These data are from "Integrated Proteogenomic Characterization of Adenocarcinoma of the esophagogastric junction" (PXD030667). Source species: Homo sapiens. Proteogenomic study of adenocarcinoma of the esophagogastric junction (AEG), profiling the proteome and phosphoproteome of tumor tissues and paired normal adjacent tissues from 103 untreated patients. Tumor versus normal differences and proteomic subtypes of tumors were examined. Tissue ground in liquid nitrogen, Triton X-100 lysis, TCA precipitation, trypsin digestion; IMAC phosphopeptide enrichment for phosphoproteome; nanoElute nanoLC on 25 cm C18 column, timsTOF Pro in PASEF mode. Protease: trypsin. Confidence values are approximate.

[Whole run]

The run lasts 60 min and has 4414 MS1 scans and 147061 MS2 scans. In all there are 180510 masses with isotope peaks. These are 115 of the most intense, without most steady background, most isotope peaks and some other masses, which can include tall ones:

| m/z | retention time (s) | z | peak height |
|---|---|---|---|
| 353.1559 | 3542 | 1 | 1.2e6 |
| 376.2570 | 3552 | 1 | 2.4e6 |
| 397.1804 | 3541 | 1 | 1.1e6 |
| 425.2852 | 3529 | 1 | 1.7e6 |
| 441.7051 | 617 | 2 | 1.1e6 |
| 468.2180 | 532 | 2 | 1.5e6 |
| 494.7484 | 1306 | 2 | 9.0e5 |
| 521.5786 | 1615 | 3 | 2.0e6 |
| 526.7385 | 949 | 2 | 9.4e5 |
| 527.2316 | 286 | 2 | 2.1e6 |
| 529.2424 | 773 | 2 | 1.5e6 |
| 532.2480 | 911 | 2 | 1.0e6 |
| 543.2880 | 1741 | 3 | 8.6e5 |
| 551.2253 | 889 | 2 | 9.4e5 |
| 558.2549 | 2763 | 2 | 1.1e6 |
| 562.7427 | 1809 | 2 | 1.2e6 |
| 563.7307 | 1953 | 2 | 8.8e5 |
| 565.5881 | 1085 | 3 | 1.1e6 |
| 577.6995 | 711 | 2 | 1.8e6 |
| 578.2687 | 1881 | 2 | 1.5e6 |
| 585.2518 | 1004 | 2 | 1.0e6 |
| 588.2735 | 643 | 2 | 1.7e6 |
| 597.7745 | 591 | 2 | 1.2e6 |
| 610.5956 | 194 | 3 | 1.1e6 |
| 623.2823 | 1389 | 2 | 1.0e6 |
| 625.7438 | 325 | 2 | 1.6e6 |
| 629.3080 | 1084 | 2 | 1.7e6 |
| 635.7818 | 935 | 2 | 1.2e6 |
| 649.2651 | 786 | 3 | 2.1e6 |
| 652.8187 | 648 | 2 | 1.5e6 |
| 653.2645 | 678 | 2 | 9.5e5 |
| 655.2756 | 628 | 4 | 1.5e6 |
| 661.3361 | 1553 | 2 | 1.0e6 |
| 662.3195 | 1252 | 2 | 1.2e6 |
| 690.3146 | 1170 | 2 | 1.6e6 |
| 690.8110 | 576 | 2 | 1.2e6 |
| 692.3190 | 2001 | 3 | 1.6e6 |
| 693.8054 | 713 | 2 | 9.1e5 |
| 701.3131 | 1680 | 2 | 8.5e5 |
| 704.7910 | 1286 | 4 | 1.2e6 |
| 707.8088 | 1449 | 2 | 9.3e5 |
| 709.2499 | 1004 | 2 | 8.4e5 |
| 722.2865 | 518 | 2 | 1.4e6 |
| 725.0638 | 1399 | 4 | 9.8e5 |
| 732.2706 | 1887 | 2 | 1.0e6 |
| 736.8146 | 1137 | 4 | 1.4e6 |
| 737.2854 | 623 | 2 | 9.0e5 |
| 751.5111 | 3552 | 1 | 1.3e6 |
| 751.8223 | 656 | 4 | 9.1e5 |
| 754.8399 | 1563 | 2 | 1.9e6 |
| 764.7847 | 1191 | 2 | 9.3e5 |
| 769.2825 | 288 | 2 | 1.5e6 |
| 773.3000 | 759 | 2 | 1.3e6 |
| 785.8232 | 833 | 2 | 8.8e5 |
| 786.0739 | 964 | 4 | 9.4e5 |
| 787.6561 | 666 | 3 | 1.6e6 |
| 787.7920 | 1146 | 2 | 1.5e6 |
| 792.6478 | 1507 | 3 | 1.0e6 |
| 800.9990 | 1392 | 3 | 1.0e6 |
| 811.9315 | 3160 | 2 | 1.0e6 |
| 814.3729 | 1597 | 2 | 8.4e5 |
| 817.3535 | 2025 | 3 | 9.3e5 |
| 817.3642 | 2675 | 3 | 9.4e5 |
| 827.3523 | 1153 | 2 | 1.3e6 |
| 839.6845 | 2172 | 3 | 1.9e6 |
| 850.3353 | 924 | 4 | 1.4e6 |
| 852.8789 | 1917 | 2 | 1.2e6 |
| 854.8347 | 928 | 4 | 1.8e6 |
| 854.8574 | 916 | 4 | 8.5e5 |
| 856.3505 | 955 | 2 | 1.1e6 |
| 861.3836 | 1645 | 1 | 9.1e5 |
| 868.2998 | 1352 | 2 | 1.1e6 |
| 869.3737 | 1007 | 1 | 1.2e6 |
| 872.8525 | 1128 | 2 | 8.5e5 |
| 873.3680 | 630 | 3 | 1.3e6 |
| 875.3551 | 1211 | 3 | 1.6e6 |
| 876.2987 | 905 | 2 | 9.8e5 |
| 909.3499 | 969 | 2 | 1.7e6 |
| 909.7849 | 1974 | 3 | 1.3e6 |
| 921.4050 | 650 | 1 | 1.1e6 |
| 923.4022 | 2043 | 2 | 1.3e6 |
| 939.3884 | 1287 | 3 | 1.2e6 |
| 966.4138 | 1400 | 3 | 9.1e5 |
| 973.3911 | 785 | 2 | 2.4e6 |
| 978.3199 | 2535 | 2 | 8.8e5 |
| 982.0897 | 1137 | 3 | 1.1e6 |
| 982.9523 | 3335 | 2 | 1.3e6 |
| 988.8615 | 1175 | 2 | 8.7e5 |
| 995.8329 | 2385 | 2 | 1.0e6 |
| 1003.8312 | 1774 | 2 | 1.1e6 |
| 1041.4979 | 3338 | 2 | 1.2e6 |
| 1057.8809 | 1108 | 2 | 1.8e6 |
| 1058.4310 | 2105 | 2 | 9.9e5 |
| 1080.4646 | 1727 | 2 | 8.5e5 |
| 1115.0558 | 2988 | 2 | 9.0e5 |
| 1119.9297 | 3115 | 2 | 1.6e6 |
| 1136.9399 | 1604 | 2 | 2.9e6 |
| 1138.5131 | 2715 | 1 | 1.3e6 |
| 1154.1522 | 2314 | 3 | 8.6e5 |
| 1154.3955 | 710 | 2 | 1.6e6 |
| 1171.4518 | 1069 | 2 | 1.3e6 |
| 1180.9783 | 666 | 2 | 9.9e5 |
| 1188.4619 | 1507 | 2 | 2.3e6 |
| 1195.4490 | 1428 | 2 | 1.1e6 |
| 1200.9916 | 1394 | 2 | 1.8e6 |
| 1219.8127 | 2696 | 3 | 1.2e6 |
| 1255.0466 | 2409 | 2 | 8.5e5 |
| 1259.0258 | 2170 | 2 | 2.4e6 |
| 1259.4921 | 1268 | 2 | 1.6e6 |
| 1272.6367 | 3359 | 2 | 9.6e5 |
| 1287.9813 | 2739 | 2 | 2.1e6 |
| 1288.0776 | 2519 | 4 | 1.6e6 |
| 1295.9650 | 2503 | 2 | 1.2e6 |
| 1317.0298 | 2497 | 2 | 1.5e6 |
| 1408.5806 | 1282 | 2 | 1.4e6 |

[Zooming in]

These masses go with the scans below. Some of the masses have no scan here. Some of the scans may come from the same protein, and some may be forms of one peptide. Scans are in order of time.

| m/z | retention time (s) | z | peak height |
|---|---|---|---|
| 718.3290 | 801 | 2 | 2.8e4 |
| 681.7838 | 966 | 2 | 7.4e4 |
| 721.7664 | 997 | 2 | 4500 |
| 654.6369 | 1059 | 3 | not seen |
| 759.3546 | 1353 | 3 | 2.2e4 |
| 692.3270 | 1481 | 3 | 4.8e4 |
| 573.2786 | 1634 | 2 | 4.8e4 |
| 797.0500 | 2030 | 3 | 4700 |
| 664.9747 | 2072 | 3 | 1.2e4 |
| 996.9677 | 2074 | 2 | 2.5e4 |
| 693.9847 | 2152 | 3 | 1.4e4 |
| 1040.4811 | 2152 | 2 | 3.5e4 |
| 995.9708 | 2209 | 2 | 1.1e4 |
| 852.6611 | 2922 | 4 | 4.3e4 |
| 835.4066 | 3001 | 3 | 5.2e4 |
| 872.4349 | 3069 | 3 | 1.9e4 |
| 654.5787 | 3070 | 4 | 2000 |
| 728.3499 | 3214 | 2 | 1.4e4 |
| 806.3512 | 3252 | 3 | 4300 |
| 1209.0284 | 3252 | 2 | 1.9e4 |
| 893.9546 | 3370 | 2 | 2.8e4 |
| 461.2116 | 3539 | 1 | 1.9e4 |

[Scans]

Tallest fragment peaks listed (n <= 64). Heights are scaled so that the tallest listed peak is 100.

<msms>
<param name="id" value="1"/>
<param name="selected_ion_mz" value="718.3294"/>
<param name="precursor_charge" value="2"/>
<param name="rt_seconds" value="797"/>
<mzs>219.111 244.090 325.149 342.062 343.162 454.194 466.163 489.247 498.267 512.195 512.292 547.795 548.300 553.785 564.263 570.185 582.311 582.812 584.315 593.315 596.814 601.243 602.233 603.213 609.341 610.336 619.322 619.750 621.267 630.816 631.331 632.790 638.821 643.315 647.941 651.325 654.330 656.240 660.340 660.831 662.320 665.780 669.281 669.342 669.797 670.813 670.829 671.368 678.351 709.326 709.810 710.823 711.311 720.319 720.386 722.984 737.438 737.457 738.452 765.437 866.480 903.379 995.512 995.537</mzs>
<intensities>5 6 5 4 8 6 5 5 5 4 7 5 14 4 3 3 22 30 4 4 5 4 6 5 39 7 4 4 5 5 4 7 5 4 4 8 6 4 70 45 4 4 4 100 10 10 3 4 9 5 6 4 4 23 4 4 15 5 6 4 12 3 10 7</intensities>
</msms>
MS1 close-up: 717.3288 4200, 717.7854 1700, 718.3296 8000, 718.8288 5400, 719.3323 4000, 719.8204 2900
Top candidate: SSS(ph)VEEKPLSHR [0.95]
Source protein: Serine/threonine-protein phosphatase 2A regulatory subunit B'' subunit alpha (PPP2R3A, Q06190)
Peaks accounted for: 669.342 is parent-H3PO4(2+), 609.341 is y5, 582.812 is y10-H3PO4(2+) iso1, 582.311 is y10-H3PO4(2+), 737.438 is y6, 866.480 is y7, 343.162 is b4-H3PO4, 995.537 is y8, 512.292 is y4, 244.090 is b3-H3PO4, 709.810 is parent-NH3(2+), 547.795 is y9(2+), 709.326 is parent-H2O(2+), 498.267 is y8(2+), 601.243 is b6-H3PO4, 570.185 is b5

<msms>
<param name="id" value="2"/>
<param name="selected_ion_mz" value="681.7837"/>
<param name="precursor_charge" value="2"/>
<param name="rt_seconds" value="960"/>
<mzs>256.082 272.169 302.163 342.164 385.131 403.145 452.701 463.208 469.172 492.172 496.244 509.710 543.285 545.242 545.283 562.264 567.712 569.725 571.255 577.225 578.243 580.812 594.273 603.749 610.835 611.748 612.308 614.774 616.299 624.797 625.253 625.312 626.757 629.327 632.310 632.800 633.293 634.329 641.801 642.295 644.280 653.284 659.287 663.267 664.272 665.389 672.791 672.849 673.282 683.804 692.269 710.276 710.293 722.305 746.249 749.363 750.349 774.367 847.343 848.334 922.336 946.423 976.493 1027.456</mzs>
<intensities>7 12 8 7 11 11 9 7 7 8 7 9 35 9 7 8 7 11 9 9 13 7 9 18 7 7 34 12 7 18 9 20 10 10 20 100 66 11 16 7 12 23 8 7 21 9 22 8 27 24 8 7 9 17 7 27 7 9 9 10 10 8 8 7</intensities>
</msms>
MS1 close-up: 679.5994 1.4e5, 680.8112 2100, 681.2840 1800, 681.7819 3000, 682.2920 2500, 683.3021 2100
Top candidate: GTDELHS(ph)PSSPR [0.99]
Source protein: Tumor protein p53-inducible nuclear protein 1 (TP53INP1, Q96A56)
Peaks accounted for: 632.800 is parent-H3PO4(2+), 543.285 is y5, 612.308 is y6-H3PO4, 673.282 is parent-NH3(2+), 749.363 is y7-H3PO4, 653.284 is b6, 672.791 is parent-H2O(2+), 722.305 is b7-H3PO4, 272.169 is y2, 644.280 is y11-H2O(2+), 385.131 is b4-H2O, 403.145 is b4, 847.343 is y7, 710.293 is y6, 545.242 is y9(2+), 692.269 is y6-H2O, 496.244 is y9-H3PO4(2+)

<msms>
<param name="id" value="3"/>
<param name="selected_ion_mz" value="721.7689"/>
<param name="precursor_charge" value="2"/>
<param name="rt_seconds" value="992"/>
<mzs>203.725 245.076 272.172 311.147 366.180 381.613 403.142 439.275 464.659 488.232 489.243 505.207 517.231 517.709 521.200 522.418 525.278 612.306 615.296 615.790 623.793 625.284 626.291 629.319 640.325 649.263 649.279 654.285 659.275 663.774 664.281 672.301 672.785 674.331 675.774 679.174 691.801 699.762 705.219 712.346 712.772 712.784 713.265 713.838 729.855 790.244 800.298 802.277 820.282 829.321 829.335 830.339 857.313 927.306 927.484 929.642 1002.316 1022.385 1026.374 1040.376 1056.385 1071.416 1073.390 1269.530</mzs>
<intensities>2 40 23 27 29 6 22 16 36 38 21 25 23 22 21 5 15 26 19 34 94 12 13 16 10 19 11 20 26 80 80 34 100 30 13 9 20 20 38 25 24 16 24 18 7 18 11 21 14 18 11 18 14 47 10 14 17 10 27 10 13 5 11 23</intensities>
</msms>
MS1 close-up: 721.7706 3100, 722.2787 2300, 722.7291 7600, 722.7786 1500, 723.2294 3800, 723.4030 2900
Compared with scan 2, the neutral mass is about 79.97 Da heavier. The peaks in common include scan 2's b4 and y2. Shifted by that mass: scan 2's y7 to 927.306.
Top candidate: GTDELHS(ph)PSS(ph)PR [0.75] / GTDELHS(ph)PS(ph)SPR [0.10]
The site of the modification is ambiguous.
Source protein: Tumor protein p53-inducible nuclear protein 1 (TP53INP1, Q96A56)
Peaks accounted for, assuming the first: 672.785 is parent-H3PO4(2+), 927.306 is y7, 712.772 is parent-H2O(2+), 713.265 is parent-NH3(2+), 272.172 is y2, 403.142 is b4, 802.277 is b7-H2O, 790.244 is y6, 525.278 is y5-H3PO4, 820.282 is b7, 829.335 is y7-H3PO4, 1073.390 is b10-H3PO4, 1040.376 is y8, 1022.385 is y8-H2O

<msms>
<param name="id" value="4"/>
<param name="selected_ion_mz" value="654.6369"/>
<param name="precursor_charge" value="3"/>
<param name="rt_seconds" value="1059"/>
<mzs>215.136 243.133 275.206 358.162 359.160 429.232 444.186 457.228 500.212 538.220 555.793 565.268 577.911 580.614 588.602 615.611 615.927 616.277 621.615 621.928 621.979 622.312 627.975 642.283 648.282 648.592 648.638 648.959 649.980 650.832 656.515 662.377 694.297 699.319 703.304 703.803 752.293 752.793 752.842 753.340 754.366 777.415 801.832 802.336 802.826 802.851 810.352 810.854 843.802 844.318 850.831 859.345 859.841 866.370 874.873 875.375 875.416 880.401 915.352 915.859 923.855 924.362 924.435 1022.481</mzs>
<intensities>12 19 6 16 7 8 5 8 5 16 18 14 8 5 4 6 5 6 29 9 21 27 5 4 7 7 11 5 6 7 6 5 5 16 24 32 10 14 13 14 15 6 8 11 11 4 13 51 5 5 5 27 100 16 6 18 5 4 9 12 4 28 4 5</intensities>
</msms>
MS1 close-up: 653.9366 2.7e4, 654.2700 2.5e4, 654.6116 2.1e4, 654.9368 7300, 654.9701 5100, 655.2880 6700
Top candidate: TPTHQPPKPGS(ph)PGRPAC(cam)P [0.70] / anything else [0.30]
Source protein: Coiled-coil domain-containing protein 97 (CCDC97, Q96F63), if the peptide is right
Peaks accounted for: 622.312 is parent-H3PO4(3+) iso1, 621.979 is parent-H3PO4(3+), 699.319 is y13(2+), 538.220 is y10(2+), 754.366 is y7, 565.268 is b5, 648.638 is parent-H2O(3+), 444.186 is y4, 648.959 is parent-NH3(3+), 642.283 is y12-NH3(2+), 588.602 is y16(3+), 880.401 is y9-H3PO4

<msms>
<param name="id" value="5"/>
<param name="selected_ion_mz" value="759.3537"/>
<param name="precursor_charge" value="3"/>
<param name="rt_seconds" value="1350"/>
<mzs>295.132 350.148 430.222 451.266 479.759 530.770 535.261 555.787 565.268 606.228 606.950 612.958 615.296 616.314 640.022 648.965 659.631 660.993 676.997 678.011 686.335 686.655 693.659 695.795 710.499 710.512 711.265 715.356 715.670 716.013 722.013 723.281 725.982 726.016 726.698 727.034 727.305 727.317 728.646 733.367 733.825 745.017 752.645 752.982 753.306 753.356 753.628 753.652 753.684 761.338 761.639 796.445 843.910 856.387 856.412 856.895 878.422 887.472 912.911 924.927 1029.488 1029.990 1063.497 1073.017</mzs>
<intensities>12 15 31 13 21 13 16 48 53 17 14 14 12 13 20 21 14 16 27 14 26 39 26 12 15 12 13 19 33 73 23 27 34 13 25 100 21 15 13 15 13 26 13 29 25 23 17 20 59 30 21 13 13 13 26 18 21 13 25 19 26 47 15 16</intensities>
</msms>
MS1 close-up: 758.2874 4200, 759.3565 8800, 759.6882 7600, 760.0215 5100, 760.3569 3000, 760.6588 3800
Top candidate: TPTHQPPKPGS(ph)PGRPAC(cam)PLSN [0.55] / anything else [0.45]
Source protein: Coiled-coil domain-containing protein 97 (CCDC97, Q96F63), if the peptide is right
Peaks accounted for: 753.684 is parent-NH3(3+), 565.268 is b5, 555.787 is b11-H3PO4(2+), 430.222 is y4, 856.412 is y16(2+), 726.698 is parent-H3PO4(3+), 753.356 is parent-H2O(3+), 1063.497 is b20-H2O(2+), 451.266 is internal QPPK, 887.472 is b8, 843.910 is b16(2+)

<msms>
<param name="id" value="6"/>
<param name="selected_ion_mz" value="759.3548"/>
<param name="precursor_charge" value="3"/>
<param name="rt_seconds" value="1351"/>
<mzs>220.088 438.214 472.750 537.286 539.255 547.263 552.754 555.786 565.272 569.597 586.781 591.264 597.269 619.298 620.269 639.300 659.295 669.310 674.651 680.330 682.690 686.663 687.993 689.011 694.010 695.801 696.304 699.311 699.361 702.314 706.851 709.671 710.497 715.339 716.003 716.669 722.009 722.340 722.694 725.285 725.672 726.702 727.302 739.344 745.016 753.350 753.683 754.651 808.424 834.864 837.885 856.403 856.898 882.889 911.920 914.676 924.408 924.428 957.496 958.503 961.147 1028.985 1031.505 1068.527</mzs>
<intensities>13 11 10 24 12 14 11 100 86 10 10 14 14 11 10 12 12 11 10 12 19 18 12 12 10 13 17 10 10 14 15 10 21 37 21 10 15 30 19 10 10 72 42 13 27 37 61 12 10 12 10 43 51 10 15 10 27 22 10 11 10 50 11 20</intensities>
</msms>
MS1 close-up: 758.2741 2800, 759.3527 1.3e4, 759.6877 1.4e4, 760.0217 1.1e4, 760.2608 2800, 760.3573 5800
Top candidate: TPTHQPPKPGS(ph)PGRPAC(cam)PLSN [0.60] / anything else [0.40]
Source protein: Coiled-coil domain-containing protein 97 (CCDC97, Q96F63), if the peptide is right
Peaks accounted for: 555.786 is b11-H3PO4(2+), 565.272 is b5, 726.702 is parent-H3PO4(3+), 753.683 is parent-NH3(3+), 856.898 is y16(2+) iso1, 1028.985 is b19(2+), 856.403 is y16(2+), 753.350 is parent-H2O(3+), 1068.527 is y10, 911.920 is y17-NH3(2+), 547.263 is b5-H2O, 639.300 is internal PGRPAC(cam), 725.672 is y20(3+)

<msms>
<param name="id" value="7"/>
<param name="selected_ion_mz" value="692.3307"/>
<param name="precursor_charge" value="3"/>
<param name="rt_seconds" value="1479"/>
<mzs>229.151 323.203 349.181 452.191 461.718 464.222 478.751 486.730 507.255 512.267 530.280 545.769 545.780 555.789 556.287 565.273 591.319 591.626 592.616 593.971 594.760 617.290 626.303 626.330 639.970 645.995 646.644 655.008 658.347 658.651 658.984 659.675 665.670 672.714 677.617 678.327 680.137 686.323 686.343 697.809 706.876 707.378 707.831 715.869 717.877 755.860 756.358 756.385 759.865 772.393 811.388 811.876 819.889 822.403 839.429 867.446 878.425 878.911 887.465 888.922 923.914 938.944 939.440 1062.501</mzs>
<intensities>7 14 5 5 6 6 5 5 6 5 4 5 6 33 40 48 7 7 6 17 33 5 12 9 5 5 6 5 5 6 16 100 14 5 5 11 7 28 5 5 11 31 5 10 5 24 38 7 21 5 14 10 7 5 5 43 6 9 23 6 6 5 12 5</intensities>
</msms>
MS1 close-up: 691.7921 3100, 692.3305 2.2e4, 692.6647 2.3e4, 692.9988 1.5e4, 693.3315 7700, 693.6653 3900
Top candidate: TPTHQPPKPGS(ph)PGRPAC(cam)PL [0.99]
Source protein: Coiled-coil domain-containing protein 97 (CCDC97, Q96F63)
Peaks accounted for: 659.675 is parent-H3PO4(3+), 565.273 is b5, 867.446 is y8, 556.287 is b11-H3PO4(2+) iso1, 756.358 is y14(2+) iso1, 594.760 is y11(2+), 555.789 is b11-H3PO4(2+), 686.323 is parent-H2O(3+), 755.860 is y14(2+), 887.465 is b8, 759.865 is b14(2+), 811.388 is y15-NH3(2+), 323.203 is internal PPK, 706.876 is y14-H3PO4(2+), 229.151 is y2, 819.889 is y15(2+), 545.780 is y11-H3PO4(2+), 464.222 is internal PTHQ, 658.651 is y18(3+), 592.616 is y16(3+), 923.914 is b17(2+), 512.267 is b10-H2O(2+), 938.944 is y17(2+), 839.429 is y16-H3PO4(2+), 658.347 is y13-H3PO4(2+)

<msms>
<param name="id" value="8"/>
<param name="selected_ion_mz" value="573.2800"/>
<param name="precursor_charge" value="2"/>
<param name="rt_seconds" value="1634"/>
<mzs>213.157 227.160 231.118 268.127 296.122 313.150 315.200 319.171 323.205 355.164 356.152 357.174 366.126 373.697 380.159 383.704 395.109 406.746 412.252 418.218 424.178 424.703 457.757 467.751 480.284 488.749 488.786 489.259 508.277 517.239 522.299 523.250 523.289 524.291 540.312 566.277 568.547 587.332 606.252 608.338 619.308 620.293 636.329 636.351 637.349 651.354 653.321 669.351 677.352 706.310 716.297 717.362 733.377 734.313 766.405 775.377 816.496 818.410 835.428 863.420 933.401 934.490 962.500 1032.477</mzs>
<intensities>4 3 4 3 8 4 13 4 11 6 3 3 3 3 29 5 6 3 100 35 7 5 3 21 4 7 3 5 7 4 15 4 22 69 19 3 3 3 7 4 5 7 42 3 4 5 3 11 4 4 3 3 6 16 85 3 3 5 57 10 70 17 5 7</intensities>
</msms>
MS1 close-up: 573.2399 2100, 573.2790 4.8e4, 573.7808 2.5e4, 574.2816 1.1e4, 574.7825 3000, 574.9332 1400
Top candidate: LVS(ph)PEQPPKA [0.99]
Source protein: Band 4.1-like protein 2 (EPB41L2, O43491)
Peaks accounted for: 412.252 is y4, 766.405 is y7, 933.401 is y8, 524.291 is parent-H3PO4(2+), 835.428 is y8-H3PO4, 636.329 is b6-H3PO4, 418.218 is y8-H3PO4(2+), 380.159 is b3, 523.289 is y5-NH3, 467.751 is y9-H3PO4(2+), 540.312 is y5, 934.490 is y9-H3PO4, 734.313 is b6, 315.200 is y3, 323.205 is internal PPK, 669.351 is y6, 1032.477 is y9, 606.252 is b5, 508.277 is b5-H3PO4, 733.377 is b7-H3PO4, 651.354 is y6-H2O, 383.704 is y7(2+), 706.310 is a6, 213.157 is b2, 716.297 is b6-H2O

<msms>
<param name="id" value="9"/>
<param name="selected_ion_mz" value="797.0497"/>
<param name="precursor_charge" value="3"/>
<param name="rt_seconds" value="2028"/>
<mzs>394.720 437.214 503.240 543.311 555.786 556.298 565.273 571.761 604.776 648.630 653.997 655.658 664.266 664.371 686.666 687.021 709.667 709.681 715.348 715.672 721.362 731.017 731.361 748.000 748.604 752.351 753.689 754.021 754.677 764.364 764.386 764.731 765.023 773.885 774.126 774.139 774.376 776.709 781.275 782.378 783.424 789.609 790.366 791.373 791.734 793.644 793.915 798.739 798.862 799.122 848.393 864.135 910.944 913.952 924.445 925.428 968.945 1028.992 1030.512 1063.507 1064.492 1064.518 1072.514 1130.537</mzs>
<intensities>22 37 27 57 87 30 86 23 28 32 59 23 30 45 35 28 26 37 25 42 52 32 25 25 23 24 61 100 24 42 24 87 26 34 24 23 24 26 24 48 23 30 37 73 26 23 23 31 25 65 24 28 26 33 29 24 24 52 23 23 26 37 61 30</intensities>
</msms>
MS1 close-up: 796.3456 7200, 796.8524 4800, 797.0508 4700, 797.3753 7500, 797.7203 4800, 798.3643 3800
Top candidate: TPTHQPPKPGS(ph)PGRPAC(cam)PLSNL [0.80] / anything else [0.20]
Source protein: Coiled-coil domain-containing protein 97 (CCDC97, Q96F63), if the peptide is right
Peaks accounted for: 555.786 is b11-H3PO4(2+), 565.273 is b5, 791.373 is parent-NH3(3+), 1072.514 is b20(2+), 543.311 is y5, 1028.992 is b19(2+), 437.214 is b4, 731.017 is y20(3+), 604.776 is b11(2+), 774.376 is y7, 1063.507 is b20-H2O(2+)

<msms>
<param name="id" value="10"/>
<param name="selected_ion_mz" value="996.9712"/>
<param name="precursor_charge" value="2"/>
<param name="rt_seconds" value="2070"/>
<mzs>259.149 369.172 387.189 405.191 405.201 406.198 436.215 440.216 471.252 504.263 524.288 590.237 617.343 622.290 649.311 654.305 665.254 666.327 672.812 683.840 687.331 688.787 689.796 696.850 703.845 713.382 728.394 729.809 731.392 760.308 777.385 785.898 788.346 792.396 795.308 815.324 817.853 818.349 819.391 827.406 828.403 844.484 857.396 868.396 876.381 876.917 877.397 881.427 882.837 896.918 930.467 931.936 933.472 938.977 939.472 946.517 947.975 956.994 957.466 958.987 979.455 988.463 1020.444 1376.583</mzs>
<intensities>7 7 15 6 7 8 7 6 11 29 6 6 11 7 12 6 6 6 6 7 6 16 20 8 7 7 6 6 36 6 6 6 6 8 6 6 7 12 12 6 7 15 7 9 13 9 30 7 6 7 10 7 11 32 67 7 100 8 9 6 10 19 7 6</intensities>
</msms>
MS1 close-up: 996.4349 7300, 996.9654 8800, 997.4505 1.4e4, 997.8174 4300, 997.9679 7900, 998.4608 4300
Top candidate: LQTQGSS(ph)HETLNIVEEK [0.40] / LQTQGS(ph)SHETLNIVEEK [0.20] / LQTQGSSHET(ph)LNIVEEK [0.05] / anything else [0.35]
The site of the modification is ambiguous.
Source protein: Band 4.1-like protein 2 (EPB41L2, O43491), if the peptide is right
Peaks accounted for, assuming the first: 947.975 is parent-H3PO4(2+), 731.392 is y6, 504.263 is y4, 988.463 is parent-NH3(2+), 688.787 is b12(2+), 844.484 is y7, 387.189 is y3-H2O, 876.381 is y15(2+), 617.343 is y5, 471.252 is b4, 405.201 is y3, 713.382 is y6-H2O, 827.406 is y15-H3PO4(2+), 1376.583 is b12

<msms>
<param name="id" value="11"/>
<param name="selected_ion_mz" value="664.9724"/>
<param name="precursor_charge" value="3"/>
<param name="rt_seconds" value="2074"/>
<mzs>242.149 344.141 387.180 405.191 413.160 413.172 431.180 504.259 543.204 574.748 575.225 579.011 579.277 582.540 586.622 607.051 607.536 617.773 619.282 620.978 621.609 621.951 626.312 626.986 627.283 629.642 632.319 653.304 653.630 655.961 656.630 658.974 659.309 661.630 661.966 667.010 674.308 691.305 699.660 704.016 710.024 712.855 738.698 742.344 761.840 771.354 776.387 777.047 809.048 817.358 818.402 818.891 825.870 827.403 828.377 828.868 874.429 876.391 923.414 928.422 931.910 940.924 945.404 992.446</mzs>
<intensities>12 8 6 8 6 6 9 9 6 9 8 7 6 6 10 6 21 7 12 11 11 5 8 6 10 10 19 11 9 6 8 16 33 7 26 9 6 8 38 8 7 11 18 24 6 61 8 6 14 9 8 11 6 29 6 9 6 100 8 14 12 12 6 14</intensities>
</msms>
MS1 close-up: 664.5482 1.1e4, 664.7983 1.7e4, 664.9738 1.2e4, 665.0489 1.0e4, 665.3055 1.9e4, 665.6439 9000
Top candidate: LQTQGSSHET(ph)LNIVEEK [0.35] / LQTQGSS(ph)HETLNIVEEK [0.10] / LQTQGS(ph)SHETLNIVEEK [0.10] / anything else [0.45]
The site of the modification is ambiguous.
Source protein: Band 4.1-like protein 2 (EPB41L2, O43491), if the peptide is right
Peaks accounted for, assuming the first: 876.391 is y15(2+), 659.309 is parent-NH3(3+), 827.403 is y15-H3PO4(2+), 632.319 is parent-H3PO4(3+), 658.974 is parent-H2O(3+), 931.910 is y16-NH3(2+), 242.149 is b2, 712.855 is y13-H3PO4(2+), 627.283 is y16(3+), 504.259 is y4, 817.358 is y14-NH3(2+), 575.225 is b10(2+), 405.191 is y3, 825.870 is y14(2+), 761.840 is y13(2+), 387.180 is y3-H2O

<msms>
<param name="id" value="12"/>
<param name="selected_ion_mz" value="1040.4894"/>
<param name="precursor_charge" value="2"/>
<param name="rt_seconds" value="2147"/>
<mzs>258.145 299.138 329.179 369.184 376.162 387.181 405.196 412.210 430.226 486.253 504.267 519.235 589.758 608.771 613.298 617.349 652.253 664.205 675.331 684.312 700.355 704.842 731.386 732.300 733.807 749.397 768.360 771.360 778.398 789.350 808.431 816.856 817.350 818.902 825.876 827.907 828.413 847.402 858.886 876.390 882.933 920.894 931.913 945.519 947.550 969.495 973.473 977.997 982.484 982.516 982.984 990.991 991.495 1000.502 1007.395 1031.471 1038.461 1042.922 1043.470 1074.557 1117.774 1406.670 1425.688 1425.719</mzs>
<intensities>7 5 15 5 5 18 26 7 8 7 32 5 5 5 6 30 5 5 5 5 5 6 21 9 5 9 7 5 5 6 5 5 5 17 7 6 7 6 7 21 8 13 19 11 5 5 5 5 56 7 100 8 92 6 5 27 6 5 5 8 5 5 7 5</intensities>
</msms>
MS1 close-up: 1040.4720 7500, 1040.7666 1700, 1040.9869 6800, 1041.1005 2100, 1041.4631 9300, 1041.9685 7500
Top candidate: SLQTQGSS(ph)HETLNIVEEK [0.65] / SLQTQGS(ph)SHETLNIVEEK [0.35]
The site of the modification is ambiguous.
Source protein: Band 4.1-like protein 2 (EPB41L2, O43491)
Peaks accounted for, assuming the first: 991.495 is parent-H3PO4(2+), 504.267 is y4, 617.349 is y5, 1031.471 is parent-H2O(2+), 405.196 is y3, 731.386 is y6, 876.390 is y15(2+), 931.913 is y16-NH3(2+), 387.181 is y3-H2O, 329.179 is b3, 945.519 is y8, 732.300 is b13(2+), 1074.557 is y9, 430.226 is b4, 258.145 is y2-H2O, 412.210 is b4-H2O, 486.253 is y4-H2O, 825.876 is y14(2+), 817.350 is y14-NH3(2+), 771.360 is b8-H3PO4, 519.235 is b10-H3PO4(2+), 816.856 is y14-H2O(2+)

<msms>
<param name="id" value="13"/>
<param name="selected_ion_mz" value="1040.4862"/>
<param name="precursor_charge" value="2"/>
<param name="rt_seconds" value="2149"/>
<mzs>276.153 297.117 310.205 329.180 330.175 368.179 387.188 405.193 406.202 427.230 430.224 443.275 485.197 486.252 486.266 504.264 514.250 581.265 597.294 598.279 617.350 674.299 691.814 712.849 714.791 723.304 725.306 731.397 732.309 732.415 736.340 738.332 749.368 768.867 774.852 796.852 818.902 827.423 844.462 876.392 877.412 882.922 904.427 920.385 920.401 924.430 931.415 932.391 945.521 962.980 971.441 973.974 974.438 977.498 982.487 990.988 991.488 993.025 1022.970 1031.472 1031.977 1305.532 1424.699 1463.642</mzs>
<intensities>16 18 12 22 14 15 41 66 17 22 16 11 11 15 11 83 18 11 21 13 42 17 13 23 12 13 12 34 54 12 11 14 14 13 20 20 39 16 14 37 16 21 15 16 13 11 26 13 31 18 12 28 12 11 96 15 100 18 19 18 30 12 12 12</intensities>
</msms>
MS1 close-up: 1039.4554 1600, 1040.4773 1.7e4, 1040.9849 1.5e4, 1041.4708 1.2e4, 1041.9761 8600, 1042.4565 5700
Top candidate: SLQTQGSS(ph)HETLNIVEEK [0.60] / SLQTQGS(ph)SHETLNIVEEK [0.35]
The site of the modification is ambiguous.
Source protein: Band 4.1-like protein 2 (EPB41L2, O43491)
Peaks accounted for, assuming the first: 991.488 is parent-H3PO4(2+), 504.264 is y4, 405.193 is y3, 732.309 is b13(2+), 617.350 is y5, 387.188 is y3-H2O, 876.392 is y15(2+), 731.397 is y6, 945.521 is y8, 1031.977 is parent-NH3(2+), 931.415 is y16-H2O(2+), 712.849 is y13-H3PO4(2+), 329.180 is b3, 597.294 is b6-H2O, 1031.472 is parent-H2O(2+), 276.153 is y2, 827.423 is y15-H3PO4(2+), 430.224 is b4, 486.252 is y4-H2O, 844.462 is y7, 598.279 is b6-NH3, 723.304 is b13-H2O(2+), 1424.699 is y13-H3PO4, 1463.642 is b13

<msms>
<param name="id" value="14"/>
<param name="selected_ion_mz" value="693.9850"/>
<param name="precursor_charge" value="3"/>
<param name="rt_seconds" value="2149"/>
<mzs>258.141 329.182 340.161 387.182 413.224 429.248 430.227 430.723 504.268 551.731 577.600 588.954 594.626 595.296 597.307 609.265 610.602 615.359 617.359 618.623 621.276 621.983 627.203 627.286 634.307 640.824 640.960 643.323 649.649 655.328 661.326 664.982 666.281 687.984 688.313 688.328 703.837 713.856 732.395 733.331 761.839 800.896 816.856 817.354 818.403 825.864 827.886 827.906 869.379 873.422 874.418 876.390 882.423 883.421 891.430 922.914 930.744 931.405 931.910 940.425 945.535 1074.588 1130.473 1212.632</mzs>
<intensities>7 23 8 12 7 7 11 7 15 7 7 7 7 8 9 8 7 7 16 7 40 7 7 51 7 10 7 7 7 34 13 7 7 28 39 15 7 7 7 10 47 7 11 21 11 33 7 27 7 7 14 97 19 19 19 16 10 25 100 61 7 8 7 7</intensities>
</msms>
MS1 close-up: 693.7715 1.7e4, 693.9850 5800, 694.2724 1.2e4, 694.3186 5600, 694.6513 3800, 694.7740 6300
Top candidate: SLQTQGSSHET(ph)LNIVEEK [0.65] / SLQTQGSS(ph)HETLNIVEEK [0.20] / anything else [0.15]
The site of the modification is ambiguous.
Source protein: Band 4.1-like protein 2 (EPB41L2, O43491)
Peaks accounted for, assuming the first: 931.910 is y16-NH3(2+), 876.390 is y15(2+), 940.425 is y16(2+), 627.286 is y16(3+), 761.839 is y13(2+), 688.313 is parent-NH3(3+), 825.864 is y14(2+), 687.984 is parent-H2O(3+), 931.405 is y16-H2O(2+), 329.182 is b3, 817.354 is y14-NH3(2+), 891.430 is y16-H3PO4(2+), 617.359 is y5, 504.268 is y4, 661.326 is parent-H3PO4(3+), 387.182 is y3-H2O, 816.856 is y14-H2O(2+), 430.227 is b4, 733.331 is y12(2+), 640.824 is y11-H3PO4(2+), 597.307 is b6-H2O, 258.141 is y2-H2O, 666.281 is b12-H2O(2+), 664.982 is y17(3+)

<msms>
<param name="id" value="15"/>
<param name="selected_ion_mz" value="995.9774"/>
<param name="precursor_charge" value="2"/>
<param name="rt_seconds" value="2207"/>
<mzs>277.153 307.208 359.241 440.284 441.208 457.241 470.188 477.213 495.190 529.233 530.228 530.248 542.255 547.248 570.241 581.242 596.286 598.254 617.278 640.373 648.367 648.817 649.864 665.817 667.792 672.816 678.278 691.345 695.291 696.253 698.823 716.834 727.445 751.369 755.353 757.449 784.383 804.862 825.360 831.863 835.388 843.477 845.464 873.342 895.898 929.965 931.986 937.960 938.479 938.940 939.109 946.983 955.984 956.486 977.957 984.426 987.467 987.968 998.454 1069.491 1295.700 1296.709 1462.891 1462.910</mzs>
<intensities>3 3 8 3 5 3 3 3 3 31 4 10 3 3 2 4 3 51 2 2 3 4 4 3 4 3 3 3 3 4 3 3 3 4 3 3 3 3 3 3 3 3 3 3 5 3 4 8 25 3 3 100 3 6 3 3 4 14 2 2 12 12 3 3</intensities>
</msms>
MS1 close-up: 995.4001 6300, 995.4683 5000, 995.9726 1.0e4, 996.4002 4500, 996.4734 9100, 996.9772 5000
Top candidate: REQDS(ph)PPMKPSALDAIR [0.60] / anything else [0.40]
Source protein: Reticulon-1 (RTN1, Q16799), if the peptide is right
Peaks accounted for: 946.983 is parent-H3PO4(2+), 598.254 is b5-H3PO4, 529.233 is b4, 1296.709 is y12 iso1, 1295.700 is y12, 359.241 is y3, 987.467 is parent-NH3(2+), 648.367 is y12(2+), 457.241 is y4-NH3, 640.373 is y6-H2O

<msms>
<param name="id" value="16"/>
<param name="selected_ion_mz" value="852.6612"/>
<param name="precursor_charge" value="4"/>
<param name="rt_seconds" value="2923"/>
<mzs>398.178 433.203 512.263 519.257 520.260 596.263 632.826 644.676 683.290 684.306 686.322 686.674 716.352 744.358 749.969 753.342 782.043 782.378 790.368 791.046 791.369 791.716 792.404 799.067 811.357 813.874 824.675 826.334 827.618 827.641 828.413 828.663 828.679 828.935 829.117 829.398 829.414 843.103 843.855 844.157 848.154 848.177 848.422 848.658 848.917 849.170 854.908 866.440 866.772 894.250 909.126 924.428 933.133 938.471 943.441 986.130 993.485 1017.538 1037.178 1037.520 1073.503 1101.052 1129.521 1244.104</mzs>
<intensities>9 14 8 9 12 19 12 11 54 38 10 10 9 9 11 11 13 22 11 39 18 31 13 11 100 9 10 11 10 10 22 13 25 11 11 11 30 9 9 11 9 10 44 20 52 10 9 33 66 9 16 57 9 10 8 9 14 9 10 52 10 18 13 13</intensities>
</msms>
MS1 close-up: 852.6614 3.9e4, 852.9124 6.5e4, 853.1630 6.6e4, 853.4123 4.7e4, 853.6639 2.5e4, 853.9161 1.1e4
Top candidate: T(ph)PTHQPPKPGSPGRPAC(cam)PLSNLLLQSYEER [0.70] / TPTHQPPKPGS(ph)PGRPAC(cam)PLSNLLLQSYEER [0.15] / TPT(ph)HQPPKPGSPGRPAC(cam)PLSNLLLQSYEER [0.05]
The site of the modification is ambiguous.
Source protein: Coiled-coil domain-containing protein 97 (CCDC97, Q96F63)
Peaks accounted for, assuming the first: 811.357 is y6, 866.772 is b24(3+) iso1, 924.428 is y7, 683.290 is y5, 1037.520 is y8, 848.422 is parent-NH3(4+), 791.046 is b22(3+), 866.440 is b24(3+), 782.378 is y21(3+) iso1, 596.263 is y4, 909.126 is b25(3+), 433.203 is y3, 782.043 is y21(3+), 1129.521 is b21(2+), 632.826 is y10(2+), 753.342 is b21(3+), 686.322 is b19(3+), 848.177 is parent-H2O(4+), 519.257 is y8(2+), 512.263 is b10-H3PO4(2+)

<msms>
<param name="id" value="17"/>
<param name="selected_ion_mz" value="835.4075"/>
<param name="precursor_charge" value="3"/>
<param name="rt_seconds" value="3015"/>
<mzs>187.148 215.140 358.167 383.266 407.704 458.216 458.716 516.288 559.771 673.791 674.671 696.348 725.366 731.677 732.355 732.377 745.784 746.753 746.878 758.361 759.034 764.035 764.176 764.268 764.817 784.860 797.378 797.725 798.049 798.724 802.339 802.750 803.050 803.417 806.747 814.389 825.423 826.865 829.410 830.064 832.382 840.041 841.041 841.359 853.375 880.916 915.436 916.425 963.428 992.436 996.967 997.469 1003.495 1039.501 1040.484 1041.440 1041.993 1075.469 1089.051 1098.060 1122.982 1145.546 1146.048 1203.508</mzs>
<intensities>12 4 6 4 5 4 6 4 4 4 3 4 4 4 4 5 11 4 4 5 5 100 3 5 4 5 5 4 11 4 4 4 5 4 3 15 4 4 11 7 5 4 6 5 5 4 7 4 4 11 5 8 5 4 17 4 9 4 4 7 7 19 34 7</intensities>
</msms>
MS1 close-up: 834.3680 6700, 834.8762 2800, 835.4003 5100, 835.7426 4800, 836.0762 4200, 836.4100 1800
Top candidate: ITPLSLQTQGSSHET(ph)LNIVEEK [0.25] / ITPLSLQTQGSS(ph)HETLNIVEEK [0.15] / ITPLSLQTQGS(ph)SHETLNIVEEK [0.10] / anything else [0.50]
The site of the modification is ambiguous.
Source protein: Band 4.1-like protein 2 (EPB41L2, O43491), if the peptide is right
Peaks accounted for, assuming the first: 764.035 is y20(3+), 1146.048 is y20(2+) iso1, 1145.546 is y20(2+), 1040.484 is y18(2+), 187.148 is a2, 829.410 is parent-H2O(3+), 1041.993 is b19-NH3(2+), 997.469 is y17(2+) iso1, 996.967 is y17(2+), 797.725 is y21(3+), 215.140 is b2, 802.750 is parent-H3PO4(3+)

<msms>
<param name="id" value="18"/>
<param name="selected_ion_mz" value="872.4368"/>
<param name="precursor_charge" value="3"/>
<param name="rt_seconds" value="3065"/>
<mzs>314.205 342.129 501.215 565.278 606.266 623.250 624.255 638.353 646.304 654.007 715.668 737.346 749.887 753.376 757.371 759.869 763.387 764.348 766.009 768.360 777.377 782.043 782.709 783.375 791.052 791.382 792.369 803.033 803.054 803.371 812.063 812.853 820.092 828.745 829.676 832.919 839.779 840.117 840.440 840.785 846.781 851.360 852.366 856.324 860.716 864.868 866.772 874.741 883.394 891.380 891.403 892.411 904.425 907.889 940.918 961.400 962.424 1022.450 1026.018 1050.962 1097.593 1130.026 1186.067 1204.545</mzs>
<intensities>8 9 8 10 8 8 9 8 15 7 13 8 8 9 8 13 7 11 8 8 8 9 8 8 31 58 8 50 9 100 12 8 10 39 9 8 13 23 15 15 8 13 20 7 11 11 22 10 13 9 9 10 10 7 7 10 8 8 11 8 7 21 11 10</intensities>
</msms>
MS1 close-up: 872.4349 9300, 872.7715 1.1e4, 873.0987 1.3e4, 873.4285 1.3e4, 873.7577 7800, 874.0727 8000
Top candidate: unknown

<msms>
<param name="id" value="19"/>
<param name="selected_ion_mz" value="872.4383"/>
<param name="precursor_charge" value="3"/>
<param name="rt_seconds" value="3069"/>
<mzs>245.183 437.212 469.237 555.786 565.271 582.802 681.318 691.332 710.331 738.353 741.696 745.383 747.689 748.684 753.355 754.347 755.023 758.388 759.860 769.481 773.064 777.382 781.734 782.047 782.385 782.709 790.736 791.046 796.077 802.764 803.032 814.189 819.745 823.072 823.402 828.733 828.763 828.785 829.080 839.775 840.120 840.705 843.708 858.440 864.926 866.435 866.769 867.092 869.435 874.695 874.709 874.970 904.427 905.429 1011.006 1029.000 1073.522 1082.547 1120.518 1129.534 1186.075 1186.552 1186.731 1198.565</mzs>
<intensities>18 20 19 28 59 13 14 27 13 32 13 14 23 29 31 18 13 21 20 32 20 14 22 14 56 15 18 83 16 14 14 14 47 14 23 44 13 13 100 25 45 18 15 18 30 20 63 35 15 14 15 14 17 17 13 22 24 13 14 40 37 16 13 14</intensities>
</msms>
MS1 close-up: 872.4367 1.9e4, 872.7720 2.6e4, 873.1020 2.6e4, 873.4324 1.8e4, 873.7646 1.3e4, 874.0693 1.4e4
Relative to scan 7, this peptide measures about 540.32 Da heavier. Recurring here: that scan's b5 and b14(2+). Shifted by that mass, divided by the ion's charge: that scan's y2 to 769.481 (y7 here), y11(2+) to 864.926 (y16(2+) here).
Top candidate: TPTHQPPKPGS(ph)PGRPAC(cam)PLSNLLL [0.90]
Source protein: Coiled-coil domain-containing protein 97 (CCDC97, Q96F63)
Peaks accounted for: 866.769 is parent-NH3(3+), 565.271 is b5, 1129.534 is b21(2+), 1186.075 is b22(2+), 769.481 is y7, 864.926 is y16(2+), 555.786 is b11-H3PO4(2+), 839.775 is parent-H3PO4(3+), 1029.000 is b19(2+), 866.435 is parent-H2O(3+), 437.212 is b4, 759.860 is b14(2+), 245.183 is y2, 1120.518 is b21-H2O(2+)

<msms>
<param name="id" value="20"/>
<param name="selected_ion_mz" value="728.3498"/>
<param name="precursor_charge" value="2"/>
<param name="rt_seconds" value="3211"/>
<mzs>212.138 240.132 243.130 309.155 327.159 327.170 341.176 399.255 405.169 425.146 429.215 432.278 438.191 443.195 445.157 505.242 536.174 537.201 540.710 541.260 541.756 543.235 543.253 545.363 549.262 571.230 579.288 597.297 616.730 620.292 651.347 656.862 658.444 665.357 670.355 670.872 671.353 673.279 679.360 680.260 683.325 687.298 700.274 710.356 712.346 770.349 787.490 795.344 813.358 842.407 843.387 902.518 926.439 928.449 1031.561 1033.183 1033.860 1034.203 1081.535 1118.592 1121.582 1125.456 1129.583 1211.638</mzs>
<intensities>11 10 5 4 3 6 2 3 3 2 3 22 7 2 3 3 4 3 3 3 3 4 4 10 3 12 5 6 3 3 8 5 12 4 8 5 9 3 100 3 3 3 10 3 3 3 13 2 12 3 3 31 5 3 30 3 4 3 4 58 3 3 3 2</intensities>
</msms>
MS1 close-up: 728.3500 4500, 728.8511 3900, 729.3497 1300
Top candidate: GS(ph)ISEDELITAIK [0.99]
Source protein: Reticulon-1 (RTN1, Q16799)
Peaks accounted for: 679.360 is parent-H3PO4(2+), 1118.592 is y10, 902.518 is y8, 1031.561 is y9, 432.278 is y4, 787.490 is y7, 571.230 is b6-H3PO4, 658.444 is y6, 813.358 is b8-H3PO4, 700.274 is b7-H3PO4, 545.363 is y5, 240.132 is b3-H3PO4, 327.170 is b4-H3PO4, 926.439 is b9-H3PO4, 536.174 is b5-H2O, 1125.456 is b10, 425.146 is b4

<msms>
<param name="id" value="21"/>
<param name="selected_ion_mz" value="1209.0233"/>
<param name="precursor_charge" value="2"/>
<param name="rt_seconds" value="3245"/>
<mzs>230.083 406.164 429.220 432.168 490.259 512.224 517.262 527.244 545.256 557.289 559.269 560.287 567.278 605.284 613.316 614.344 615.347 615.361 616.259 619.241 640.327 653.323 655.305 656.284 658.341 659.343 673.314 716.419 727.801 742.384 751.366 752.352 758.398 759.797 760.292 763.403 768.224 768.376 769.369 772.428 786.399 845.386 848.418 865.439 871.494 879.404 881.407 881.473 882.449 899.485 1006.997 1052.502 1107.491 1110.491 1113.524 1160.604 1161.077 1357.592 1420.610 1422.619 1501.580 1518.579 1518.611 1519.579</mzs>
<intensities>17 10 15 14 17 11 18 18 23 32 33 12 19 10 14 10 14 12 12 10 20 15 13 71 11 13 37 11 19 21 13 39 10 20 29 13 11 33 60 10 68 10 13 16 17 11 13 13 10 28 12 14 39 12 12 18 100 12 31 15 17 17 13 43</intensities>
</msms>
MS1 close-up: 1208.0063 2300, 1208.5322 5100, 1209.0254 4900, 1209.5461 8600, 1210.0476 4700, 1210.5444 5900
Top candidate: LQTTDNLLPM(ox)S(ph)PEEFDEVSR [0.90]
Source protein: Signal transducer and activator of transcription 1-alpha/beta (STAT1, P42224)
Peaks accounted for: 656.284 is b6-NH3, 786.399 is b7, 769.369 is b7-NH3, 1107.491 is y9, 752.352 is y6, 673.314 is b6, 559.269 is b5, 768.376 is b7-H2O, 1420.610 is y12-H3PO4, 760.292 is y12(2+) iso1, 899.485 is b8, 759.797 is y12(2+), 490.259 is y4, 1501.580 is y12-NH3, 1518.579 is y12, 432.168 is internal TTDN, 881.473 is b8-H2O, 655.305 is b6-H2O, 881.407 is y7, 758.398 is a7, 605.284 is y5, 882.449 is b8-NH3

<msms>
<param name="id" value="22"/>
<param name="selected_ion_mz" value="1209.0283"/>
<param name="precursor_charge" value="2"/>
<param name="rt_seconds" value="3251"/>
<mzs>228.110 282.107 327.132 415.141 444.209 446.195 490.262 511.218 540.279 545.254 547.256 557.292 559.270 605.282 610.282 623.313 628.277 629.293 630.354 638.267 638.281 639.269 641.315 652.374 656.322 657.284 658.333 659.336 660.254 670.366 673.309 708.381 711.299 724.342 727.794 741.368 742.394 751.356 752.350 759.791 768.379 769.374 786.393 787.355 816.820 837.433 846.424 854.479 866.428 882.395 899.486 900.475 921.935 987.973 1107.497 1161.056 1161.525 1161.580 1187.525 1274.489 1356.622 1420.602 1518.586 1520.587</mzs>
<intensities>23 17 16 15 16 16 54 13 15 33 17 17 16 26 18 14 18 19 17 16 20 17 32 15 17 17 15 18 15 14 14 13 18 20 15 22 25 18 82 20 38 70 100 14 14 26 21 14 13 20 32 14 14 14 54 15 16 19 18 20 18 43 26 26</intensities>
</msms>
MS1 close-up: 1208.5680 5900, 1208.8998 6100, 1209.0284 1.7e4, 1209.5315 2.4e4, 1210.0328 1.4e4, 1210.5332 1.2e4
The same precursor as scan 21 and at about the same time. Shared peaks include scan 21's b7, b8, y4, y5, y6, y9, y12 and y12(2+).
Top candidate: LQTTDNLLPM(ox)S(ph)PEEFDEVSR [0.90]
Source protein: Signal transducer and activator of transcription 1-alpha/beta (STAT1, P42224)
Peaks accounted for: 786.393 is b7, 752.350 is y6, 769.374 is b7-NH3, 490.262 is y4, 1107.497 is y9, 1420.602 is y12-H3PO4, 768.379 is b7-H2O, 899.486 is b8, 1518.586 is y12, 605.282 is y5, 759.791 is y12(2+), 1274.489 is y10, 444.209 is internal TDNL, 559.270 is b5, 727.794 is y12-CH4SO(2+), 673.309 is b6

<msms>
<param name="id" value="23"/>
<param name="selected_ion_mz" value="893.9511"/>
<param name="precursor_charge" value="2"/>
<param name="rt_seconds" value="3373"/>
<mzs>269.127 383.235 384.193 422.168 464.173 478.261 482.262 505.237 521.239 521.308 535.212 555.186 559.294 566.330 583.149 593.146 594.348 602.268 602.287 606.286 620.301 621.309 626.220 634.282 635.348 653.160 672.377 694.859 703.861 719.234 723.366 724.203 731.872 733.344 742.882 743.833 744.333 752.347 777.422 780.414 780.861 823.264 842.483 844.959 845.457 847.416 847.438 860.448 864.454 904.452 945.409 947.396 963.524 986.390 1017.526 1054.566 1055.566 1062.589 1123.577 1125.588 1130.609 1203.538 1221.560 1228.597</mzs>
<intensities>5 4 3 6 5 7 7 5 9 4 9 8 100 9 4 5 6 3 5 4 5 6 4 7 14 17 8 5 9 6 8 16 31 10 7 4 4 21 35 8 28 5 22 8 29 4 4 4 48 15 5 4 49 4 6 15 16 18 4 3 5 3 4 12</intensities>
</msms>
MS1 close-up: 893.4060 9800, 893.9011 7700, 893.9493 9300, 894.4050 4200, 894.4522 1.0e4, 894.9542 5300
Top candidate: LLGPNAS(ph)PDGLIPWTR [0.99]
Source protein: Signal transducer and activator of transcription 1-alpha/beta (STAT1, P42224)
Peaks accounted for: 559.294 is y4, 731.872 is y14-H3PO4(2+), 780.861 is y14(2+), 842.483 is y7, 752.347 is y13(2+), 1055.566 is y9 iso1, 1054.566 is y9, 904.452 is b10-H3PO4, 635.348 is b7-H3PO4, 1228.597 is b12, 566.330 is b6, 672.377 is y5, 844.959 is parent-H3PO4(2+), 478.261 is b5-NH3, 1017.526 is b11-H3PO4, 602.287 is y10-H2O(2+), 1130.609 is b12-H3PO4, 945.409 is b9, 847.438 is b9-H3PO4, 1123.577 is y10-H3PO4, 744.333 is y13-NH3(2+) iso1, 743.833 is y13-NH3(2+), 1221.560 is y10, 1203.538 is y10-H2O

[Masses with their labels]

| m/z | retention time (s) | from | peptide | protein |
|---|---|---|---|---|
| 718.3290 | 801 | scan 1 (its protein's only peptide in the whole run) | SSS(ph)VEEKPLSHR | PPP2R3A (rests on one peptide) |
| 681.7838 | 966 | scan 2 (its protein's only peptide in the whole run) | GTDELHS(ph)PSSPR | TP53INP1 (rests on one peptide) |
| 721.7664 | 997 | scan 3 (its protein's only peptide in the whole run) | GTDELHS(ph)PSS(ph)PR (site uncertain) | TP53INP1 (rests on one peptide) |
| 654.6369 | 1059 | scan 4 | TPTHQPPKPGS(ph)PGRPAC(cam)P (uncertain) | CCDC97, if the peptide is right |
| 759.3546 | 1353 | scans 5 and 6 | TPTHQPPKPGS(ph)PGRPAC(cam)PLSN (uncertain) | CCDC97, if the peptide is right |
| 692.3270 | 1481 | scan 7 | TPTHQPPKPGS(ph)PGRPAC(cam)PL | CCDC97 |
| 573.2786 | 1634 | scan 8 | LVS(ph)PEQPPKA | EPB41L2 |
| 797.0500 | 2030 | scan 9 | TPTHQPPKPGS(ph)PGRPAC(cam)PLSNL (uncertain) | CCDC97, if the peptide is right |
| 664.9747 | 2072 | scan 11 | LQTQGSSHET(ph)LNIVEEK (only a guess) | EPB41L2, if the peptide is right |
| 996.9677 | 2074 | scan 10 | LQTQGSS(ph)HETLNIVEEK (only a guess) | EPB41L2, if the peptide is right |
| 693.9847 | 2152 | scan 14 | SLQTQGSSHET(ph)LNIVEEK (site uncertain) | EPB41L2 |
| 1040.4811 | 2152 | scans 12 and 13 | SLQTQGSS(ph)HETLNIVEEK (site uncertain) | EPB41L2 |
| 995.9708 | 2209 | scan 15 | REQDS(ph)PPMKPSALDAIR (uncertain) | RTN1, if the peptide is right |
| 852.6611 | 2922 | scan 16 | T(ph)PTHQPPKPGSPGRPAC(cam)PLSNLLLQSYEER (site uncertain) | CCDC97 |
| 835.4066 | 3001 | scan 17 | ITPLSLQTQGSSHET(ph)LNIVEEK (only a guess) | EPB41L2, if the peptide is right |
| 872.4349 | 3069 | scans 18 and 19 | TPTHQPPKPGS(ph)PGRPAC(cam)PLSNLLL | CCDC97 |
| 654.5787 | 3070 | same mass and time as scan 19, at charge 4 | TPTHQPPKPGS(ph)PGRPAC(cam)PLSNLLL | CCDC97 |
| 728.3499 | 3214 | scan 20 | GS(ph)ISEDELITAIK | RTN1 |
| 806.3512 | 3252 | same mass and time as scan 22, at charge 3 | LQTTDNLLPM(ox)S(ph)PEEFDEVSR | STAT1 |
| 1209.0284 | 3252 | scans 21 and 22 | LQTTDNLLPM(ox)S(ph)PEEFDEVSR | STAT1 |
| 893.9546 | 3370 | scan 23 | LLGPNAS(ph)PDGLIPWTR | STAT1 |
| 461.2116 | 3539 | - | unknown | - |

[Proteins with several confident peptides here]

- Scans 7, 16 and 19: 3 peptides of Coiled-coil domain-containing protein 97 (CCDC97, Q96F63). These scans cover residues 202-231 of its 343 residues. Scans 4, 5, 6 and 9 may belong here too.
- Scans 8, 12, 13 and 14: 2 peptides of Band 4.1-like protein 2 (EPB41L2, O43491). These scans cover residues 497-506 and 676-693 of its 1005 residues. Scans 10, 11 and 17 may belong here too.
- Scans 21, 22 and 23: 2 peptides of Signal transducer and activator of transcription 1-alpha/beta (STAT1, P42224). These scans cover residues 526-541 and 717-736 of its 750 residues.